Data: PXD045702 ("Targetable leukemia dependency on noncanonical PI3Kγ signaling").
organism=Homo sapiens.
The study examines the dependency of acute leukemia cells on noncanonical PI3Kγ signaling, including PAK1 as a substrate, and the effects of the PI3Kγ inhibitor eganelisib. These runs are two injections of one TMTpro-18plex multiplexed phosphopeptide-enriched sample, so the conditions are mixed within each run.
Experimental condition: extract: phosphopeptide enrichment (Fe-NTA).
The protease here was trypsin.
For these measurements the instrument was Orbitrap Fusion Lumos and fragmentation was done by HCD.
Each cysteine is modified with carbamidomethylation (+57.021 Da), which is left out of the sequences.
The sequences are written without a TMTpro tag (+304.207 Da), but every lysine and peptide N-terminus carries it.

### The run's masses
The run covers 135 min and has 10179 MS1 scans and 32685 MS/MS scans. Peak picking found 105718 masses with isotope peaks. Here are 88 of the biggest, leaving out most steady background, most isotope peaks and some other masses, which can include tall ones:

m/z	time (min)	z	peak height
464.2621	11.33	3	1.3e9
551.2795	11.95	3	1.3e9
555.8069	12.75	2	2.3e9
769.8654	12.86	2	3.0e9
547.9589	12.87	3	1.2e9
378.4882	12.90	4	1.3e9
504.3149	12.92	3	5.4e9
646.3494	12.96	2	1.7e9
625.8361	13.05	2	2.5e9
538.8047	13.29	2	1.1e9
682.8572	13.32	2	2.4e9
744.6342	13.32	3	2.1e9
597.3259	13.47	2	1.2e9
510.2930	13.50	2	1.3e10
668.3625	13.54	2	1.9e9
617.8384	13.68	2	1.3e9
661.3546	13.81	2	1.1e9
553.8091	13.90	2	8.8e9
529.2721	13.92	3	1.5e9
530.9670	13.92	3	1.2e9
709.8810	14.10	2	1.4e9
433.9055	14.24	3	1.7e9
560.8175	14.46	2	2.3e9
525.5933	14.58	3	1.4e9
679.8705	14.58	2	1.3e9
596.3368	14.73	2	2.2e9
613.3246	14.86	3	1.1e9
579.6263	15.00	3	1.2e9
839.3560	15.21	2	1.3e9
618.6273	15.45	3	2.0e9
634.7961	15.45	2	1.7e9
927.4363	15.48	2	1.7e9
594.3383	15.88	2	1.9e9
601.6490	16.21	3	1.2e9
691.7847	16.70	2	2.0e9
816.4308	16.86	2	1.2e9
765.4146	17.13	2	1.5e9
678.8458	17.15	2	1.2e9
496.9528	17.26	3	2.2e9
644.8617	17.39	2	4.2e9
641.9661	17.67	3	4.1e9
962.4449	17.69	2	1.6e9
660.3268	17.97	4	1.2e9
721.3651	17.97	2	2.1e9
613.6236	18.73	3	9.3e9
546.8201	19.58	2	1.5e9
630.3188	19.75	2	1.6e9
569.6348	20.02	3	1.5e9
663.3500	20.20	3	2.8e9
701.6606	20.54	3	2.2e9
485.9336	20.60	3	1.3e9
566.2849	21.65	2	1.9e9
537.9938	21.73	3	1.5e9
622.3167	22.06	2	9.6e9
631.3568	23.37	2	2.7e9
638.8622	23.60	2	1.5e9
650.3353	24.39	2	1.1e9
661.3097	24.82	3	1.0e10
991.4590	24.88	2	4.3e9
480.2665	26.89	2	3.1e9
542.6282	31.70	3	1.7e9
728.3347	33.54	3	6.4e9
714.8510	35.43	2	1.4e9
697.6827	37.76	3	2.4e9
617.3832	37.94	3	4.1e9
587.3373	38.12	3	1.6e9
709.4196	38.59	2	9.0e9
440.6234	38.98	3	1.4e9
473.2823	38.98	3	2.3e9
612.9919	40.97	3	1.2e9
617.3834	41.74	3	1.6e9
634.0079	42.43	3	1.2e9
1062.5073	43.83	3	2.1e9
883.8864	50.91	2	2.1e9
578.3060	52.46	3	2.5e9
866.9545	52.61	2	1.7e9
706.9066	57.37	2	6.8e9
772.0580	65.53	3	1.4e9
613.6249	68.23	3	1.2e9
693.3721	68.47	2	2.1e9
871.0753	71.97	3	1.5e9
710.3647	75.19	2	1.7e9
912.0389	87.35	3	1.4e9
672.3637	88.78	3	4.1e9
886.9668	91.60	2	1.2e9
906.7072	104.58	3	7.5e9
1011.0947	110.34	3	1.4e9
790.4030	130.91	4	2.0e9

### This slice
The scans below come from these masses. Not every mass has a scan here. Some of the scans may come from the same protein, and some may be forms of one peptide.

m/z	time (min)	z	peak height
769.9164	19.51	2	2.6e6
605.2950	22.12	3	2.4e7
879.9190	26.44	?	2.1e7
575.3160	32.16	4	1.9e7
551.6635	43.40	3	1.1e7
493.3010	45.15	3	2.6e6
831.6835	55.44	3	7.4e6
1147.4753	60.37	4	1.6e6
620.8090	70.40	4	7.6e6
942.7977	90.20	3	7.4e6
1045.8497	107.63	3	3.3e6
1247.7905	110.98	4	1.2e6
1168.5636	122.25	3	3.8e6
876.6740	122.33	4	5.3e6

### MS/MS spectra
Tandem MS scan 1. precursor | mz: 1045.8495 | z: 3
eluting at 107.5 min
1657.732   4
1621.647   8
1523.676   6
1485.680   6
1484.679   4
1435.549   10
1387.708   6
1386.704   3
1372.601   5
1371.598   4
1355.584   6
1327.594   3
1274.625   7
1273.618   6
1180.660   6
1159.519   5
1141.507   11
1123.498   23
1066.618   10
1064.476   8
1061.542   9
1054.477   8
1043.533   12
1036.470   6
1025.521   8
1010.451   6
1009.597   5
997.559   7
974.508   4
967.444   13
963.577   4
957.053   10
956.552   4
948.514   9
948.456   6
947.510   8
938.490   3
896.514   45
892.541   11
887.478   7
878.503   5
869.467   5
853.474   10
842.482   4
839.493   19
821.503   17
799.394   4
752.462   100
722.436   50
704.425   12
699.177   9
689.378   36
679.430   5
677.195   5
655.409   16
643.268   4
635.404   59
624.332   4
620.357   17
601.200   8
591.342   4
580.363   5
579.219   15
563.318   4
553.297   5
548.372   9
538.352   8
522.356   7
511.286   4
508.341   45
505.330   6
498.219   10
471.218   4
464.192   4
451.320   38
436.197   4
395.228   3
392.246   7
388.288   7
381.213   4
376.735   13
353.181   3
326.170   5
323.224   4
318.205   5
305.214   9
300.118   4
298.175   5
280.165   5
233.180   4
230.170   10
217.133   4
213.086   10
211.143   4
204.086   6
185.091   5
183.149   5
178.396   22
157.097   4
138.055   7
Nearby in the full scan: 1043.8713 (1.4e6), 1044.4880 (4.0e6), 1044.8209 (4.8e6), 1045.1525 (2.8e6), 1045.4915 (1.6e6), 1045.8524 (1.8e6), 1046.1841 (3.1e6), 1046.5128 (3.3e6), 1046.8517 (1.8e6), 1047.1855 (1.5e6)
Top hit: SLDS[Phospho]PTSSPDLGDGLENGLGSPFGK - 0.99
Peak annotations:
451.320	y1
508.341	y2
655.409	y3
752.462	y4
376.735	y4++
839.493	y5
896.514	y6
1009.597	y7
1066.618	y8
1180.660	y9
392.246	b1
505.330	b2
620.357	b3
1159.519	b8
1371.598	b10
1484.679	b11
878.503	y6-H2O
689.378	b4-H3PO4
887.478	b6-H3PO4
967.444	b6-H2O
974.508	b7-H3PO4
1054.477	b7-H2O
1061.542	b8-H3PO4
1141.507	b8-H2O
1273.618	b10-H3PO4
1386.704	b11-H3PO4
157.097	int(SP-CO)
185.091	int(SP)
213.086	int(PD)
300.118	int(SPD)
326.170	int(PDL)
498.219	int(PDLGD)
305.214	tag ion
1274.625	b10-H3PO4 13C
1372.601	b10 13C
1387.708	b11-H3PO4 13C
1485.680	b11 13C

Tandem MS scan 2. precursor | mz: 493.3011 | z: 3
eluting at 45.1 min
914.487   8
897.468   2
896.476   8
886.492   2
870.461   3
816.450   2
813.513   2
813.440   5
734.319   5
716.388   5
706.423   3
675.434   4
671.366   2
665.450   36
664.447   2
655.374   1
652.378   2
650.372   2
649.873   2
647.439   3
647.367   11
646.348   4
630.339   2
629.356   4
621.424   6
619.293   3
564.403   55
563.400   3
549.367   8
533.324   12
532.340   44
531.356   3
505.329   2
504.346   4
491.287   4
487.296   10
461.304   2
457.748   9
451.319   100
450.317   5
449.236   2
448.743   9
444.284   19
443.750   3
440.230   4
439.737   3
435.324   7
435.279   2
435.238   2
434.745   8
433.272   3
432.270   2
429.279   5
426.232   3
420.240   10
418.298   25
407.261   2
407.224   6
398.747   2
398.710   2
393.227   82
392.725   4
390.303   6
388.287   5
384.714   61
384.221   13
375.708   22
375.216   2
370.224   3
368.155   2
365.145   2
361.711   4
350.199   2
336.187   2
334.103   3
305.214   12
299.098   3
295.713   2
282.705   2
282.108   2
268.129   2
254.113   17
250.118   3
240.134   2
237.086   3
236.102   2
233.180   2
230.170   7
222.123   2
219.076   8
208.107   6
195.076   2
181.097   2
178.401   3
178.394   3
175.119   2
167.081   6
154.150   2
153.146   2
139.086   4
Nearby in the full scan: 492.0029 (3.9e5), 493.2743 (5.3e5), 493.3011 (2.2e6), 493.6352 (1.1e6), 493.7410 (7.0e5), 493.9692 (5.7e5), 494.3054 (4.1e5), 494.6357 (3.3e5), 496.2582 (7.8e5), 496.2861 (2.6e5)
Top hit: LNDS[Dehydrated]PTLK - 0.90
Peak annotations:
451.319	y1
564.403	y2
282.705	y2++
665.450	y3
418.298	b1
532.340	b2
647.367	b3
716.388	b4
813.440	b5
914.487	b6
647.439	y3-H2O
813.513	y5-H2O
407.261	y5-H2O++
629.356	b3-H2O
630.339	b3-NH3
896.476	b6-H2O
897.468	b6-NH3
390.303	a1
504.346	a2
886.492	a6
487.296	parent-H2O+++
139.086	int(S[Dehydrated]P-CO)
167.081	int(S[Dehydrated]P)
250.118	int(S[Dehydrated]PT-H2O)
268.129	int(S[Dehydrated]PT)
282.108	int(DS[Dehydrated]P)
299.098	int(NDS[Dehydrated])
305.214	tag ion

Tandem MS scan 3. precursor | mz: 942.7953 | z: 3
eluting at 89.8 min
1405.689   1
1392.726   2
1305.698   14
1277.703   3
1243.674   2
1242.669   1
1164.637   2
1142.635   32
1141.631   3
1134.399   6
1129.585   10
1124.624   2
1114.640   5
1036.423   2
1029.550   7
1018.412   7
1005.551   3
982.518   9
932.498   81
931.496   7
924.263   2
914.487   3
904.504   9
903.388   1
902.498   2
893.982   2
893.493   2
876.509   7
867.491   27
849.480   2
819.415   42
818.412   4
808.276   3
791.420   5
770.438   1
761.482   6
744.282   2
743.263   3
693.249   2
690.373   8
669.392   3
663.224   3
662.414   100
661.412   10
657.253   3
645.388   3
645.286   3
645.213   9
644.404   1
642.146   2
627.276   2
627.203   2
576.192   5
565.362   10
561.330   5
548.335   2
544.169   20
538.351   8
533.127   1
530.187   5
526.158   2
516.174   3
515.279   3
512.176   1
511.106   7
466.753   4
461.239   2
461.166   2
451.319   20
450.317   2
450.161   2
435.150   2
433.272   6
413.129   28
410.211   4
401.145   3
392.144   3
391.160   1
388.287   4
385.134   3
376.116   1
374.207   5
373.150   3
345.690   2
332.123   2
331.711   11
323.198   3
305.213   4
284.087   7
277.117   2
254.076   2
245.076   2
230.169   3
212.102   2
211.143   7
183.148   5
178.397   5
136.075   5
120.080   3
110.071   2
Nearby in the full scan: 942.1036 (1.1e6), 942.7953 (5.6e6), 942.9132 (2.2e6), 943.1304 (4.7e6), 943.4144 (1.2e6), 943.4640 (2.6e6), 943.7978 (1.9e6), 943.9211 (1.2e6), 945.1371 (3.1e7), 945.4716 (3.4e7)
Top hit: QQEELPIYSS[Phospho]DFEDVPNK - 0.90 / QQEELPIYS[Phospho]SDFEDVPNK - 0.05
Peak annotations (best match):
451.319	y1
565.362	y2
662.414	y3
331.711	y3++
761.482	y4
876.509	y5
1005.551	y6
433.272	b1
561.330	b2
690.373	b3
819.415	b4
932.498	b5
1029.550	b6
1142.635	b7
1305.698	b8
1392.726	b9
548.335	y2-NH3
644.404	y3-H2O
645.388	y3-NH3
323.198	y3-NH3++
914.487	b5-H2O
1124.624	b7-H2O
791.420	a4
904.504	a5
1114.640	a7
1277.703	a8
183.148	int(LP-CO)
211.143	int(LP)
212.102	int(PN)
245.076	int(ED)
277.117	int(FE)
374.207	int(PIY)
392.144	int(DFE)
461.239	int(PIYS)
533.127	int(YSS[Phospho]D)
743.263	int(PIYSS[Phospho]D)
120.080	imm. F
136.075	imm. Y
305.213	tag ion

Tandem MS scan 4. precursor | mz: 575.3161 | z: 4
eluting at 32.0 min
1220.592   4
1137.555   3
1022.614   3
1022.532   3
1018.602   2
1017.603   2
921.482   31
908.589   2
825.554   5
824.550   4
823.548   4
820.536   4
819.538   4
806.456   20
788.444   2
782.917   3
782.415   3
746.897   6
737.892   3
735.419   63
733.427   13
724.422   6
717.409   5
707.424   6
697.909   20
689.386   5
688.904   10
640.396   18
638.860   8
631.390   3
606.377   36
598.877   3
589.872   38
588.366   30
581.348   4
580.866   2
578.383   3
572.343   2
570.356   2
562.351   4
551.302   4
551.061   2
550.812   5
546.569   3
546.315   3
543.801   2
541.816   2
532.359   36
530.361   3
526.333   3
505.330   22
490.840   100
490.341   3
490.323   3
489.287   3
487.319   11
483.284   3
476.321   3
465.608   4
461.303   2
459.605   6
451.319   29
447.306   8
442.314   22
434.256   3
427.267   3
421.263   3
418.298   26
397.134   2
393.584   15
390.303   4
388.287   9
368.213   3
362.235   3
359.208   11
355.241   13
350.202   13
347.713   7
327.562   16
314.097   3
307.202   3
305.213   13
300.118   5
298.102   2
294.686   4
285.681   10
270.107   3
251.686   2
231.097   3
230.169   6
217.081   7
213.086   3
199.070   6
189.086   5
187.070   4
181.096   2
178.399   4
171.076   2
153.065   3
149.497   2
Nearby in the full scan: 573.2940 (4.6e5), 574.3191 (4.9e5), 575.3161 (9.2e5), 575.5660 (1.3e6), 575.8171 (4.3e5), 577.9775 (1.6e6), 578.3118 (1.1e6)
Top hit: LSTEADTDT[Phospho]PKK - 0.99
Peak annotations:
451.319	y1
442.314	y2++
490.840	y3++
327.562	y3+++
581.348	y4++
638.860	y5++
689.386	y6++
746.897	y7++
782.415	y8++
418.298	b1
505.330	b2
606.377	b3
735.419	b4
806.456	b5
921.482	b6
1022.532	b7
1137.555	b8
532.359	y4-H3PO4++
572.343	y4-H2O++
589.872	y5-H3PO4++
640.396	y6-H3PO4++
697.909	y7-H3PO4++
737.892	y7-H2O++
733.427	y8-H3PO4++
487.319	b2-H2O
588.366	b3-H2O
717.409	b4-H2O
788.444	b5-H2O
1220.592	b9-H3PO4
390.303	a1
578.383	a3
707.424	a4
171.076	int(ST-H2O)
187.070	int(AD)
189.086	int(ST)
199.070	int(DT-H2O)
213.086	int(TE-H2O)
217.081	int(DT)
231.097	int(TE)
530.361	int(PK)
305.213	tag ion
782.917	y8++ 13C

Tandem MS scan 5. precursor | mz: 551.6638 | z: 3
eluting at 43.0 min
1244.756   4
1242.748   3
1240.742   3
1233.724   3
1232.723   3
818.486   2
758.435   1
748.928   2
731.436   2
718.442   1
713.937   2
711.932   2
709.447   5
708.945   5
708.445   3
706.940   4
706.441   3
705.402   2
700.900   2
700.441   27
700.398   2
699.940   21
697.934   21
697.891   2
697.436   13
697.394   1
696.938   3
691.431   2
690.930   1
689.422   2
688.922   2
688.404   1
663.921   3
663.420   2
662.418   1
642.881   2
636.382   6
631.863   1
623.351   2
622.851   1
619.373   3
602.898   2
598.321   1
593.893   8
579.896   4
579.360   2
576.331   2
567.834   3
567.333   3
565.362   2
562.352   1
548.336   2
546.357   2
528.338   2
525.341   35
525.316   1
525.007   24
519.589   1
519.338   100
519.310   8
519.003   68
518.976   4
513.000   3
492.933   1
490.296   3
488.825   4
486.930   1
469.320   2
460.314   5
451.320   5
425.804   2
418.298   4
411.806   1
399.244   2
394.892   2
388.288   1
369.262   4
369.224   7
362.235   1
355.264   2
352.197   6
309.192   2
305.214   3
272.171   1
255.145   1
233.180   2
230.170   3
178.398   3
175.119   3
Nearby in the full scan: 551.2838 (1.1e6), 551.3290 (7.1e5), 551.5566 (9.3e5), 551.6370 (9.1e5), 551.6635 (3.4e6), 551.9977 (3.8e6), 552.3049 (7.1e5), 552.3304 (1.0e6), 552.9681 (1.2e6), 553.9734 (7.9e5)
Top hit: KLS[Phospho]GPLPPR - 0.99
Peak annotations:
175.119	y1
272.171	y2
369.224	y3
579.360	y5
636.382	y6
369.262	b1++
425.804	b2++
642.881	b6++
255.145	y2-NH3
352.197	y3-NH3
705.402	y7-H3PO4
818.486	y8-H3PO4
460.314	b3-H3PO4++
488.825	b4-H3PO4++
593.893	b6-H3PO4++
519.003	parent-H3PO4+++
305.214	tag ion
519.338	parent-H3PO4+++ 13C

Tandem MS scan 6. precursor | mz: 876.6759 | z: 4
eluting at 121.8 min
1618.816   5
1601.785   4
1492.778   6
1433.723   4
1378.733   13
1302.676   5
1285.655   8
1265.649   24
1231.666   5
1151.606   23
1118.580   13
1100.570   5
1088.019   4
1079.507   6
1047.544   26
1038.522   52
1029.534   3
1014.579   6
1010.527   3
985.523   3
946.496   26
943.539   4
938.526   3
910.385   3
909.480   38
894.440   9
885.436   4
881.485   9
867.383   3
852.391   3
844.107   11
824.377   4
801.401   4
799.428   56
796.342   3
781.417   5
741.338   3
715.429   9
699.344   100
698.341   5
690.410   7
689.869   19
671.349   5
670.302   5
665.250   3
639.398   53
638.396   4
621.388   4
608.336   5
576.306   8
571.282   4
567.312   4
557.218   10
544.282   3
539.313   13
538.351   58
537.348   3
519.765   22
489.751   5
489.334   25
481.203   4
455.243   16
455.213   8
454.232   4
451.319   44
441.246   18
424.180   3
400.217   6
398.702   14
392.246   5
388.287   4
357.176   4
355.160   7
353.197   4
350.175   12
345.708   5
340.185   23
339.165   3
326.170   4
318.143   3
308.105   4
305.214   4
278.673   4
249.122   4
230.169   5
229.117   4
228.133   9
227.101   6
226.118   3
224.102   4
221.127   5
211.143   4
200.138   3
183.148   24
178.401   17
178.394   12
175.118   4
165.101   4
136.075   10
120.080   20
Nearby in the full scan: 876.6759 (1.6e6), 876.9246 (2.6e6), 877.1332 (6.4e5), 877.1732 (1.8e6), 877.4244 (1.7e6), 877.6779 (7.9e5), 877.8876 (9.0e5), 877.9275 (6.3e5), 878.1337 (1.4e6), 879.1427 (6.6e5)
Top hit: SFCPIELNINGS[Phospho]PGAESDLATFCTSK - 0.98
Peak annotations:
451.319	y1
538.351	y2
639.398	y3
799.428	y4
400.217	y4++
946.496	y5
1047.544	y6
1118.580	y7
1231.666	y8
1433.723	y10
894.440	y14++
392.246	b1
539.313	b2
699.344	b3
909.480	b5
1038.522	b6
1151.606	b7
1265.649	b8
1378.733	b9
1492.778	b10
621.388	y3-H2O
781.417	y4-H2O
1029.534	y6-H2O
1100.570	y7-H2O
885.436	y14-H2O++
1618.816	b12-H3PO4
671.349	a3
881.485	a5
1010.527	a6
183.148	int(PI-CO)
200.138	int(LN-CO)
211.143	int(PI)
221.127	int(TF-CO)
226.118	int(PGA)
228.133	int(LN)
229.117	int(DL)
249.122	int(TF)
308.105	int(FC)
339.165	int(ELN-H2O)
340.185	int(PIE)
355.160	int(PGAE)
357.176	int(ELN)
557.218	int(PGAESD)
567.312	int(PIELN)
120.080	imm. F
305.214	tag ion

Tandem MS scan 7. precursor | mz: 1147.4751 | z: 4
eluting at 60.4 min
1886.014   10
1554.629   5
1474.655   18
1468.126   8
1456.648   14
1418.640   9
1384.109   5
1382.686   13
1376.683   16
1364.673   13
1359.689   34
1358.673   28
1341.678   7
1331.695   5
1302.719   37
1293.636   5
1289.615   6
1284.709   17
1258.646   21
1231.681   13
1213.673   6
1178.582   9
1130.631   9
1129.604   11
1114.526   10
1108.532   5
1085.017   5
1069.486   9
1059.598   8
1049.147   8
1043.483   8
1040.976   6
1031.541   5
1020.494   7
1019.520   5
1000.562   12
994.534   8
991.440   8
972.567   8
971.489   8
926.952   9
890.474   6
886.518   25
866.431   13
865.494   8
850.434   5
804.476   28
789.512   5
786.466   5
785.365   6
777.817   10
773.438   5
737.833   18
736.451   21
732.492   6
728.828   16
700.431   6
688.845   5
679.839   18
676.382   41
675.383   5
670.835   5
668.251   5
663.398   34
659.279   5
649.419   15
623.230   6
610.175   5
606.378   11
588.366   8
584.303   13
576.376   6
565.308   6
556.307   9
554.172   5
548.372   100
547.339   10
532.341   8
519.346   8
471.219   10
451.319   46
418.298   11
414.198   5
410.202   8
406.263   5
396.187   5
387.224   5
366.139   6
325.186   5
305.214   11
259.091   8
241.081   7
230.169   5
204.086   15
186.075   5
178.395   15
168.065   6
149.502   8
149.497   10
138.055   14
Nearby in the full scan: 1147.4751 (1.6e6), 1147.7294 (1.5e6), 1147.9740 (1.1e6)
Top hit: LEEPINEETPS[Phospho]QDEEEGVS[Phospho]DVES[Phospho]ERS[Phospho]QEQPDK - 0.50 / LEEPINEET[Phospho]PS[Phospho]QDEEEGVSDVES[Phospho]ERS[Phospho]QEQPDK - 0.10 / LEEPINEET[Phospho]PSQDEEEGVS[Phospho]DVES[Phospho]ERS[Phospho]QEQPDK - 0.10 / another sequence or form - 0.30
Peak annotations (best match):
451.319	y1
663.398	y3
418.298	b1
547.339	b2
676.382	b3
773.438	b4
886.518	b5
1000.562	b6
1129.604	b7
1258.646	b8
1359.689	b9
387.224	y4-H2O++
785.365	y10-H3PO4++
1341.678	b9-H2O
519.346	a2
972.567	a6
1331.695	a9
325.186	int(PIN)
305.214	tag ion

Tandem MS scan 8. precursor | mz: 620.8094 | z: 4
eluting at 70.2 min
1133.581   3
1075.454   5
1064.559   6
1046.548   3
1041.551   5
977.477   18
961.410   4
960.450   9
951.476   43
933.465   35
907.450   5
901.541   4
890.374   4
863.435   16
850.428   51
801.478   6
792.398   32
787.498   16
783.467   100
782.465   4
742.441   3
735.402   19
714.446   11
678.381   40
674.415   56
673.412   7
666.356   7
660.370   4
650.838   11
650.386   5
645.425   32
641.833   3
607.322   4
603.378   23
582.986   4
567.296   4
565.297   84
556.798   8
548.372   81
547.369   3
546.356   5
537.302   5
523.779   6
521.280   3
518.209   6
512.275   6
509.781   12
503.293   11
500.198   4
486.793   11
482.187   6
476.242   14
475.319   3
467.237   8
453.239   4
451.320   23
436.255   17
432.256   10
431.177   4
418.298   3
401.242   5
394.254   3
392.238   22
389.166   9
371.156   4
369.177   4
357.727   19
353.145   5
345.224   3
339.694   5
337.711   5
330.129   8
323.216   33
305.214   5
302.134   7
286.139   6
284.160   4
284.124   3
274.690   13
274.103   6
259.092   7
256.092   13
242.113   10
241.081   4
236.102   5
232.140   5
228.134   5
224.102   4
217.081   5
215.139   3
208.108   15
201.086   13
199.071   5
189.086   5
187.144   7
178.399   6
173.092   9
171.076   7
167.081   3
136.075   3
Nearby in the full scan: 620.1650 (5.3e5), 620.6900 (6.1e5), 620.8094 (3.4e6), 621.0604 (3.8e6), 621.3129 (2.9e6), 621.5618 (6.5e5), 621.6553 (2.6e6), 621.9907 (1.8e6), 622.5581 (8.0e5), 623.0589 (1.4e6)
Top hit: MEIGDTLSTAEESS[Phospho]PPK - 0.98
Peak annotations:
451.320	y1
548.372	y2
274.690	y2++
645.425	y3
323.216	y3++
436.255	b1
565.297	b2
678.381	b3
735.402	b4
850.428	b5
951.476	b6
1064.559	b7
714.446	y4-H3PO4
357.727	y4-H3PO4++
801.478	y5-H3PO4
401.242	y5-H3PO4++
660.370	b3-H2O
933.465	b6-H2O
1046.548	b7-H2O
1133.581	b8-H2O
537.302	a2
650.386	a3
171.076	int(ST-H2O)
173.092	int(TA)
187.144	int(TL-CO)
189.086	int(ST)
199.071	int(DT-H2O)
201.086	int(AE)
215.139	int(TL)
217.081	int(DT)
241.081	int(EE-H2O)
256.092	int(GDT-H2O)
259.092	int(EE)
274.103	int(GDT)
284.124	int(TAE-H2O)
286.139	int(IGD)
302.134	int(TAE)
330.129	int(AEE)
389.166	int(STAE)
431.177	int(TAEE)
305.214	tag ion

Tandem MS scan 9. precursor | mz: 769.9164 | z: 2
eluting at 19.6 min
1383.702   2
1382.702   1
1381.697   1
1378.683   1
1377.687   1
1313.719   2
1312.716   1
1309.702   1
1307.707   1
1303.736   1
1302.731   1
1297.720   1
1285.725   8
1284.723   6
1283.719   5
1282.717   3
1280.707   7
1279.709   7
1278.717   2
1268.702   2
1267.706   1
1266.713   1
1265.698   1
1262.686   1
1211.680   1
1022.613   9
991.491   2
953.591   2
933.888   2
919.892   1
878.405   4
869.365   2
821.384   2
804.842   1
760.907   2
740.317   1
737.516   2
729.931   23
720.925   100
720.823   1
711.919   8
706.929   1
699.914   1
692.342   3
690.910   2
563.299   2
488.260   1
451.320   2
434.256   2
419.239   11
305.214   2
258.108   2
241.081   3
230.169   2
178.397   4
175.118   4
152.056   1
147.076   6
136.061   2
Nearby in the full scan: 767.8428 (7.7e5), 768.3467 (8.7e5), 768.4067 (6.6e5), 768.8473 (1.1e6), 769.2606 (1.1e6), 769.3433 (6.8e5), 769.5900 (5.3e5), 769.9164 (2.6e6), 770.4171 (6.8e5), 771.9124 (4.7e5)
Top hit: KSES[Phospho]PFR - 0.90
Peak annotations:
175.118	y1
419.239	y3
737.516	b1
953.591	b3
488.260	y4-H3PO4
1022.613	b4-H3PO4
1266.713	b6-H3PO4
720.925	parent-H3PO4++
760.907	parent-H2O++
305.214	tag ion
1267.706	b6-H3PO4 13C
1268.702	b6-H3PO4 13C2

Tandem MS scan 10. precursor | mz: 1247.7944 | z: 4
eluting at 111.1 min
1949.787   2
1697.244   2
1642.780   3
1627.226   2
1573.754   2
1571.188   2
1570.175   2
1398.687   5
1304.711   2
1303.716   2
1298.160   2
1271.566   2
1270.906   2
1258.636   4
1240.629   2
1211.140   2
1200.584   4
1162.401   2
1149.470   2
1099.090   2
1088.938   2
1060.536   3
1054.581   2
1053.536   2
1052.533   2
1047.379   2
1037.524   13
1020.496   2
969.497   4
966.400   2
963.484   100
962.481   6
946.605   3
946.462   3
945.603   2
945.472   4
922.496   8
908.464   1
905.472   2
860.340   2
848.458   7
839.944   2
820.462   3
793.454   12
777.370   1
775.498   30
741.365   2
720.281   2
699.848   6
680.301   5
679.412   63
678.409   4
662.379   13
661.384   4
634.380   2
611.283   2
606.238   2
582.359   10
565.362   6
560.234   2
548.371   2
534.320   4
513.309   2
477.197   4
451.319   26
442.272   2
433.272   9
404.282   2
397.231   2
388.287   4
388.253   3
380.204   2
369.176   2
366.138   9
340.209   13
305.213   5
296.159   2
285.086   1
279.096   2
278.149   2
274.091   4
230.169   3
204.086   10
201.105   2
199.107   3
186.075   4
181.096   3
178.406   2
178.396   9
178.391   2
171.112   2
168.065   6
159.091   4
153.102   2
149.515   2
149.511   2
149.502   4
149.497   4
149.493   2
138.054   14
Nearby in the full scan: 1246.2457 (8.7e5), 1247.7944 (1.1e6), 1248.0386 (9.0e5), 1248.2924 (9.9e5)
Top hit: QTQWDPPTWES[Phospho]PGDDASLEHEAEMDLGT[Phospho]PTYDENPMK via the M+2 peak - 0.75 / QTQWDPPTWESPGDDAS[Phospho]LEHEAEMDLGT[Phospho]PTYDENPMK via the M+2 peak - 0.10 / QTQWDPPTWES[Phospho]PGDDAS[Phospho]LEHEAEMDLGTPTYDENPMK via the M+2 peak - 0.10
Peak annotations (best match):
451.319	y1
582.359	y2
679.412	y3
340.209	y3++
793.454	y4
397.231	y4++
922.496	y5
1037.524	y6
1200.584	y7
1398.687	y9
699.848	y9++
433.272	b1
534.320	b2
662.379	b3
848.458	b4
963.484	b5
1060.536	b6
1258.636	b8
1573.754	b10
905.472	y5-NH3
1020.496	y6-NH3
741.365	y10-H3PO4++
945.472	b5-H2O
946.462	b5-NH3
1240.629	b8-H2O
1642.780	b11-H3PO4
1570.175	b25-H3PO4++
634.380	a3
820.462	a4
171.112	int(LG)
181.096	int(PT-H2O)
199.107	int(PT)
278.149	int(PPT-H2O)
279.096	int(YD)
296.159	int(PPT)
477.197	int(PTYD)
606.238	int(PTYDE)
611.283	int(PPTWE)
720.281	int(PTYDEN)
159.091	imm. W
305.213	tag ion

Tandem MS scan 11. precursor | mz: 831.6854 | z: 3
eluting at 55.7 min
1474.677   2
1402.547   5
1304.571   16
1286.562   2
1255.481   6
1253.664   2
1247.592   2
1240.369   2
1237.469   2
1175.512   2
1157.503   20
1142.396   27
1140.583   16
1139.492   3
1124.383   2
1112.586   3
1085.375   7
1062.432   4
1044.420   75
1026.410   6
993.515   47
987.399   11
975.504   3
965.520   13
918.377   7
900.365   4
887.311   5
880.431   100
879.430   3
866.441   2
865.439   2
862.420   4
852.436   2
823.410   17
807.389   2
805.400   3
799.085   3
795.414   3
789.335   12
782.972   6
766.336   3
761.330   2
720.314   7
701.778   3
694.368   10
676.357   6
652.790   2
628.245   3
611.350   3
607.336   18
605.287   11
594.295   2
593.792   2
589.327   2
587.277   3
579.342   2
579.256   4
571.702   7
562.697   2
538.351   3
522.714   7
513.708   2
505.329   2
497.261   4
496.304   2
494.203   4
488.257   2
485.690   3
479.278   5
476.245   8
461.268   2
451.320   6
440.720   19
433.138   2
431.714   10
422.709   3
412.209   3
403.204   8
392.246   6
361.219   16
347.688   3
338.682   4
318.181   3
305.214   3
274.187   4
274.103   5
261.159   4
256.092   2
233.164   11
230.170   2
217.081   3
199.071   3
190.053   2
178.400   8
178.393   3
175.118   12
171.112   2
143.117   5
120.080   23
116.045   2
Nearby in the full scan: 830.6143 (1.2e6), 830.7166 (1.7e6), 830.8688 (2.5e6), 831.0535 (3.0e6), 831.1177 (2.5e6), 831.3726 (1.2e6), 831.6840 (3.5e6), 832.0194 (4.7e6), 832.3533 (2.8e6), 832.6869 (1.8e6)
Top hit: SSQSEGIFLGS[Phospho]ES[Phospho]DEDSVR - 0.99
Peak annotations:
175.118	y1
274.187	y2
361.219	y3
476.245	y4
605.287	y5
720.314	y6
887.311	y7
1240.369	y10
392.246	b1
479.278	b2
607.336	b3
694.368	b4
823.410	b5
880.431	b6
993.515	b7
1140.583	b8
1253.664	b9
587.277	y5-H2O
789.335	y7-H3PO4
918.377	y8-H3PO4
1085.375	y9-H3PO4
1142.396	y10-H3PO4
571.702	y10-H3PO4++
1255.481	y11-H3PO4
628.245	y11-H3PO4++
1402.547	y12-H3PO4
701.778	y12-H3PO4++
461.268	b2-H2O
589.327	b3-H2O
676.357	b4-H2O
805.400	b5-H2O
862.420	b6-H2O
975.504	b7-H2O
579.342	a3
795.414	a5
852.436	a6
965.520	a7
1112.586	a8
143.117	int(GI-CO)
171.112	int(GI)
199.071	int(SE-H2O)
217.081	int(SE)
233.164	int(IF-CO)
256.092	int(SEG-H2O)
261.159	int(IF)
274.103	int(SEG)
318.181	int(GIF)
120.080	imm. F
305.214	tag ion

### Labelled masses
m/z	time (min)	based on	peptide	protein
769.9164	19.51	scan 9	KSES[Phospho]PFR	SETD2
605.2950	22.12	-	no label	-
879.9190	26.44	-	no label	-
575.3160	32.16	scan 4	LSTEADTDT[Phospho]PKK	SETD2
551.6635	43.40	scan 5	KLS[Phospho]GPLPPR	GMIP
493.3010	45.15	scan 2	LNDS[Dehydrated]PTLK	SETD2
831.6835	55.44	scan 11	SSQSEGIFLGS[Phospho]ES[Phospho]DEDSVR	SETD2
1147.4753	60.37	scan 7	LEEPINEETPS[Phospho]QDEEEGVS[Phospho]DVES[Phospho]ERS[Phospho]QEQPDK (uncertain)	SETD2, if the peptide is right
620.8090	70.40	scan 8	MEIGDTLSTAEESS[Phospho]PPK	SETD2
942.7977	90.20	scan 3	QQEELPIYSS[Phospho]DFEDVPNK (site uncertain)	SETD2
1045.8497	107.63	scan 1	SLDS[Phospho]PTSSPDLGDGLENGLGSPFGK	a variant or close relative of GMIP
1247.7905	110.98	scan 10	QTQWDPPTWES[Phospho]PGDDASLEHEAEMDLGT[Phospho]PTYDENPMK via the M+2 peak (site uncertain)	SETD2
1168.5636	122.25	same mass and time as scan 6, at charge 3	SFCPIELNINGS[Phospho]PGAESDLATFCTSK	SETD2
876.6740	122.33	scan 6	SFCPIELNINGS[Phospho]PGAESDLATFCTSK	SETD2

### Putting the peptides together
- Scans 1 and 5: 2 peptides of GEM-interacting protein (GMIP, Q9P107) or of its close relatives.
- Scans 2, 3, 4, 6, 8, 9, 10 and 11: 8 peptides of Histone-lysine N-methyltransferase SETD2 (SETD2, Q9BYW2). These scans cover residues 118-134, 311-329, 621-628, 665-690, 741-747, 1198-1215, 1864-1875 and 2414-2450 of its 2564 residues. Scan 7 may belong here too.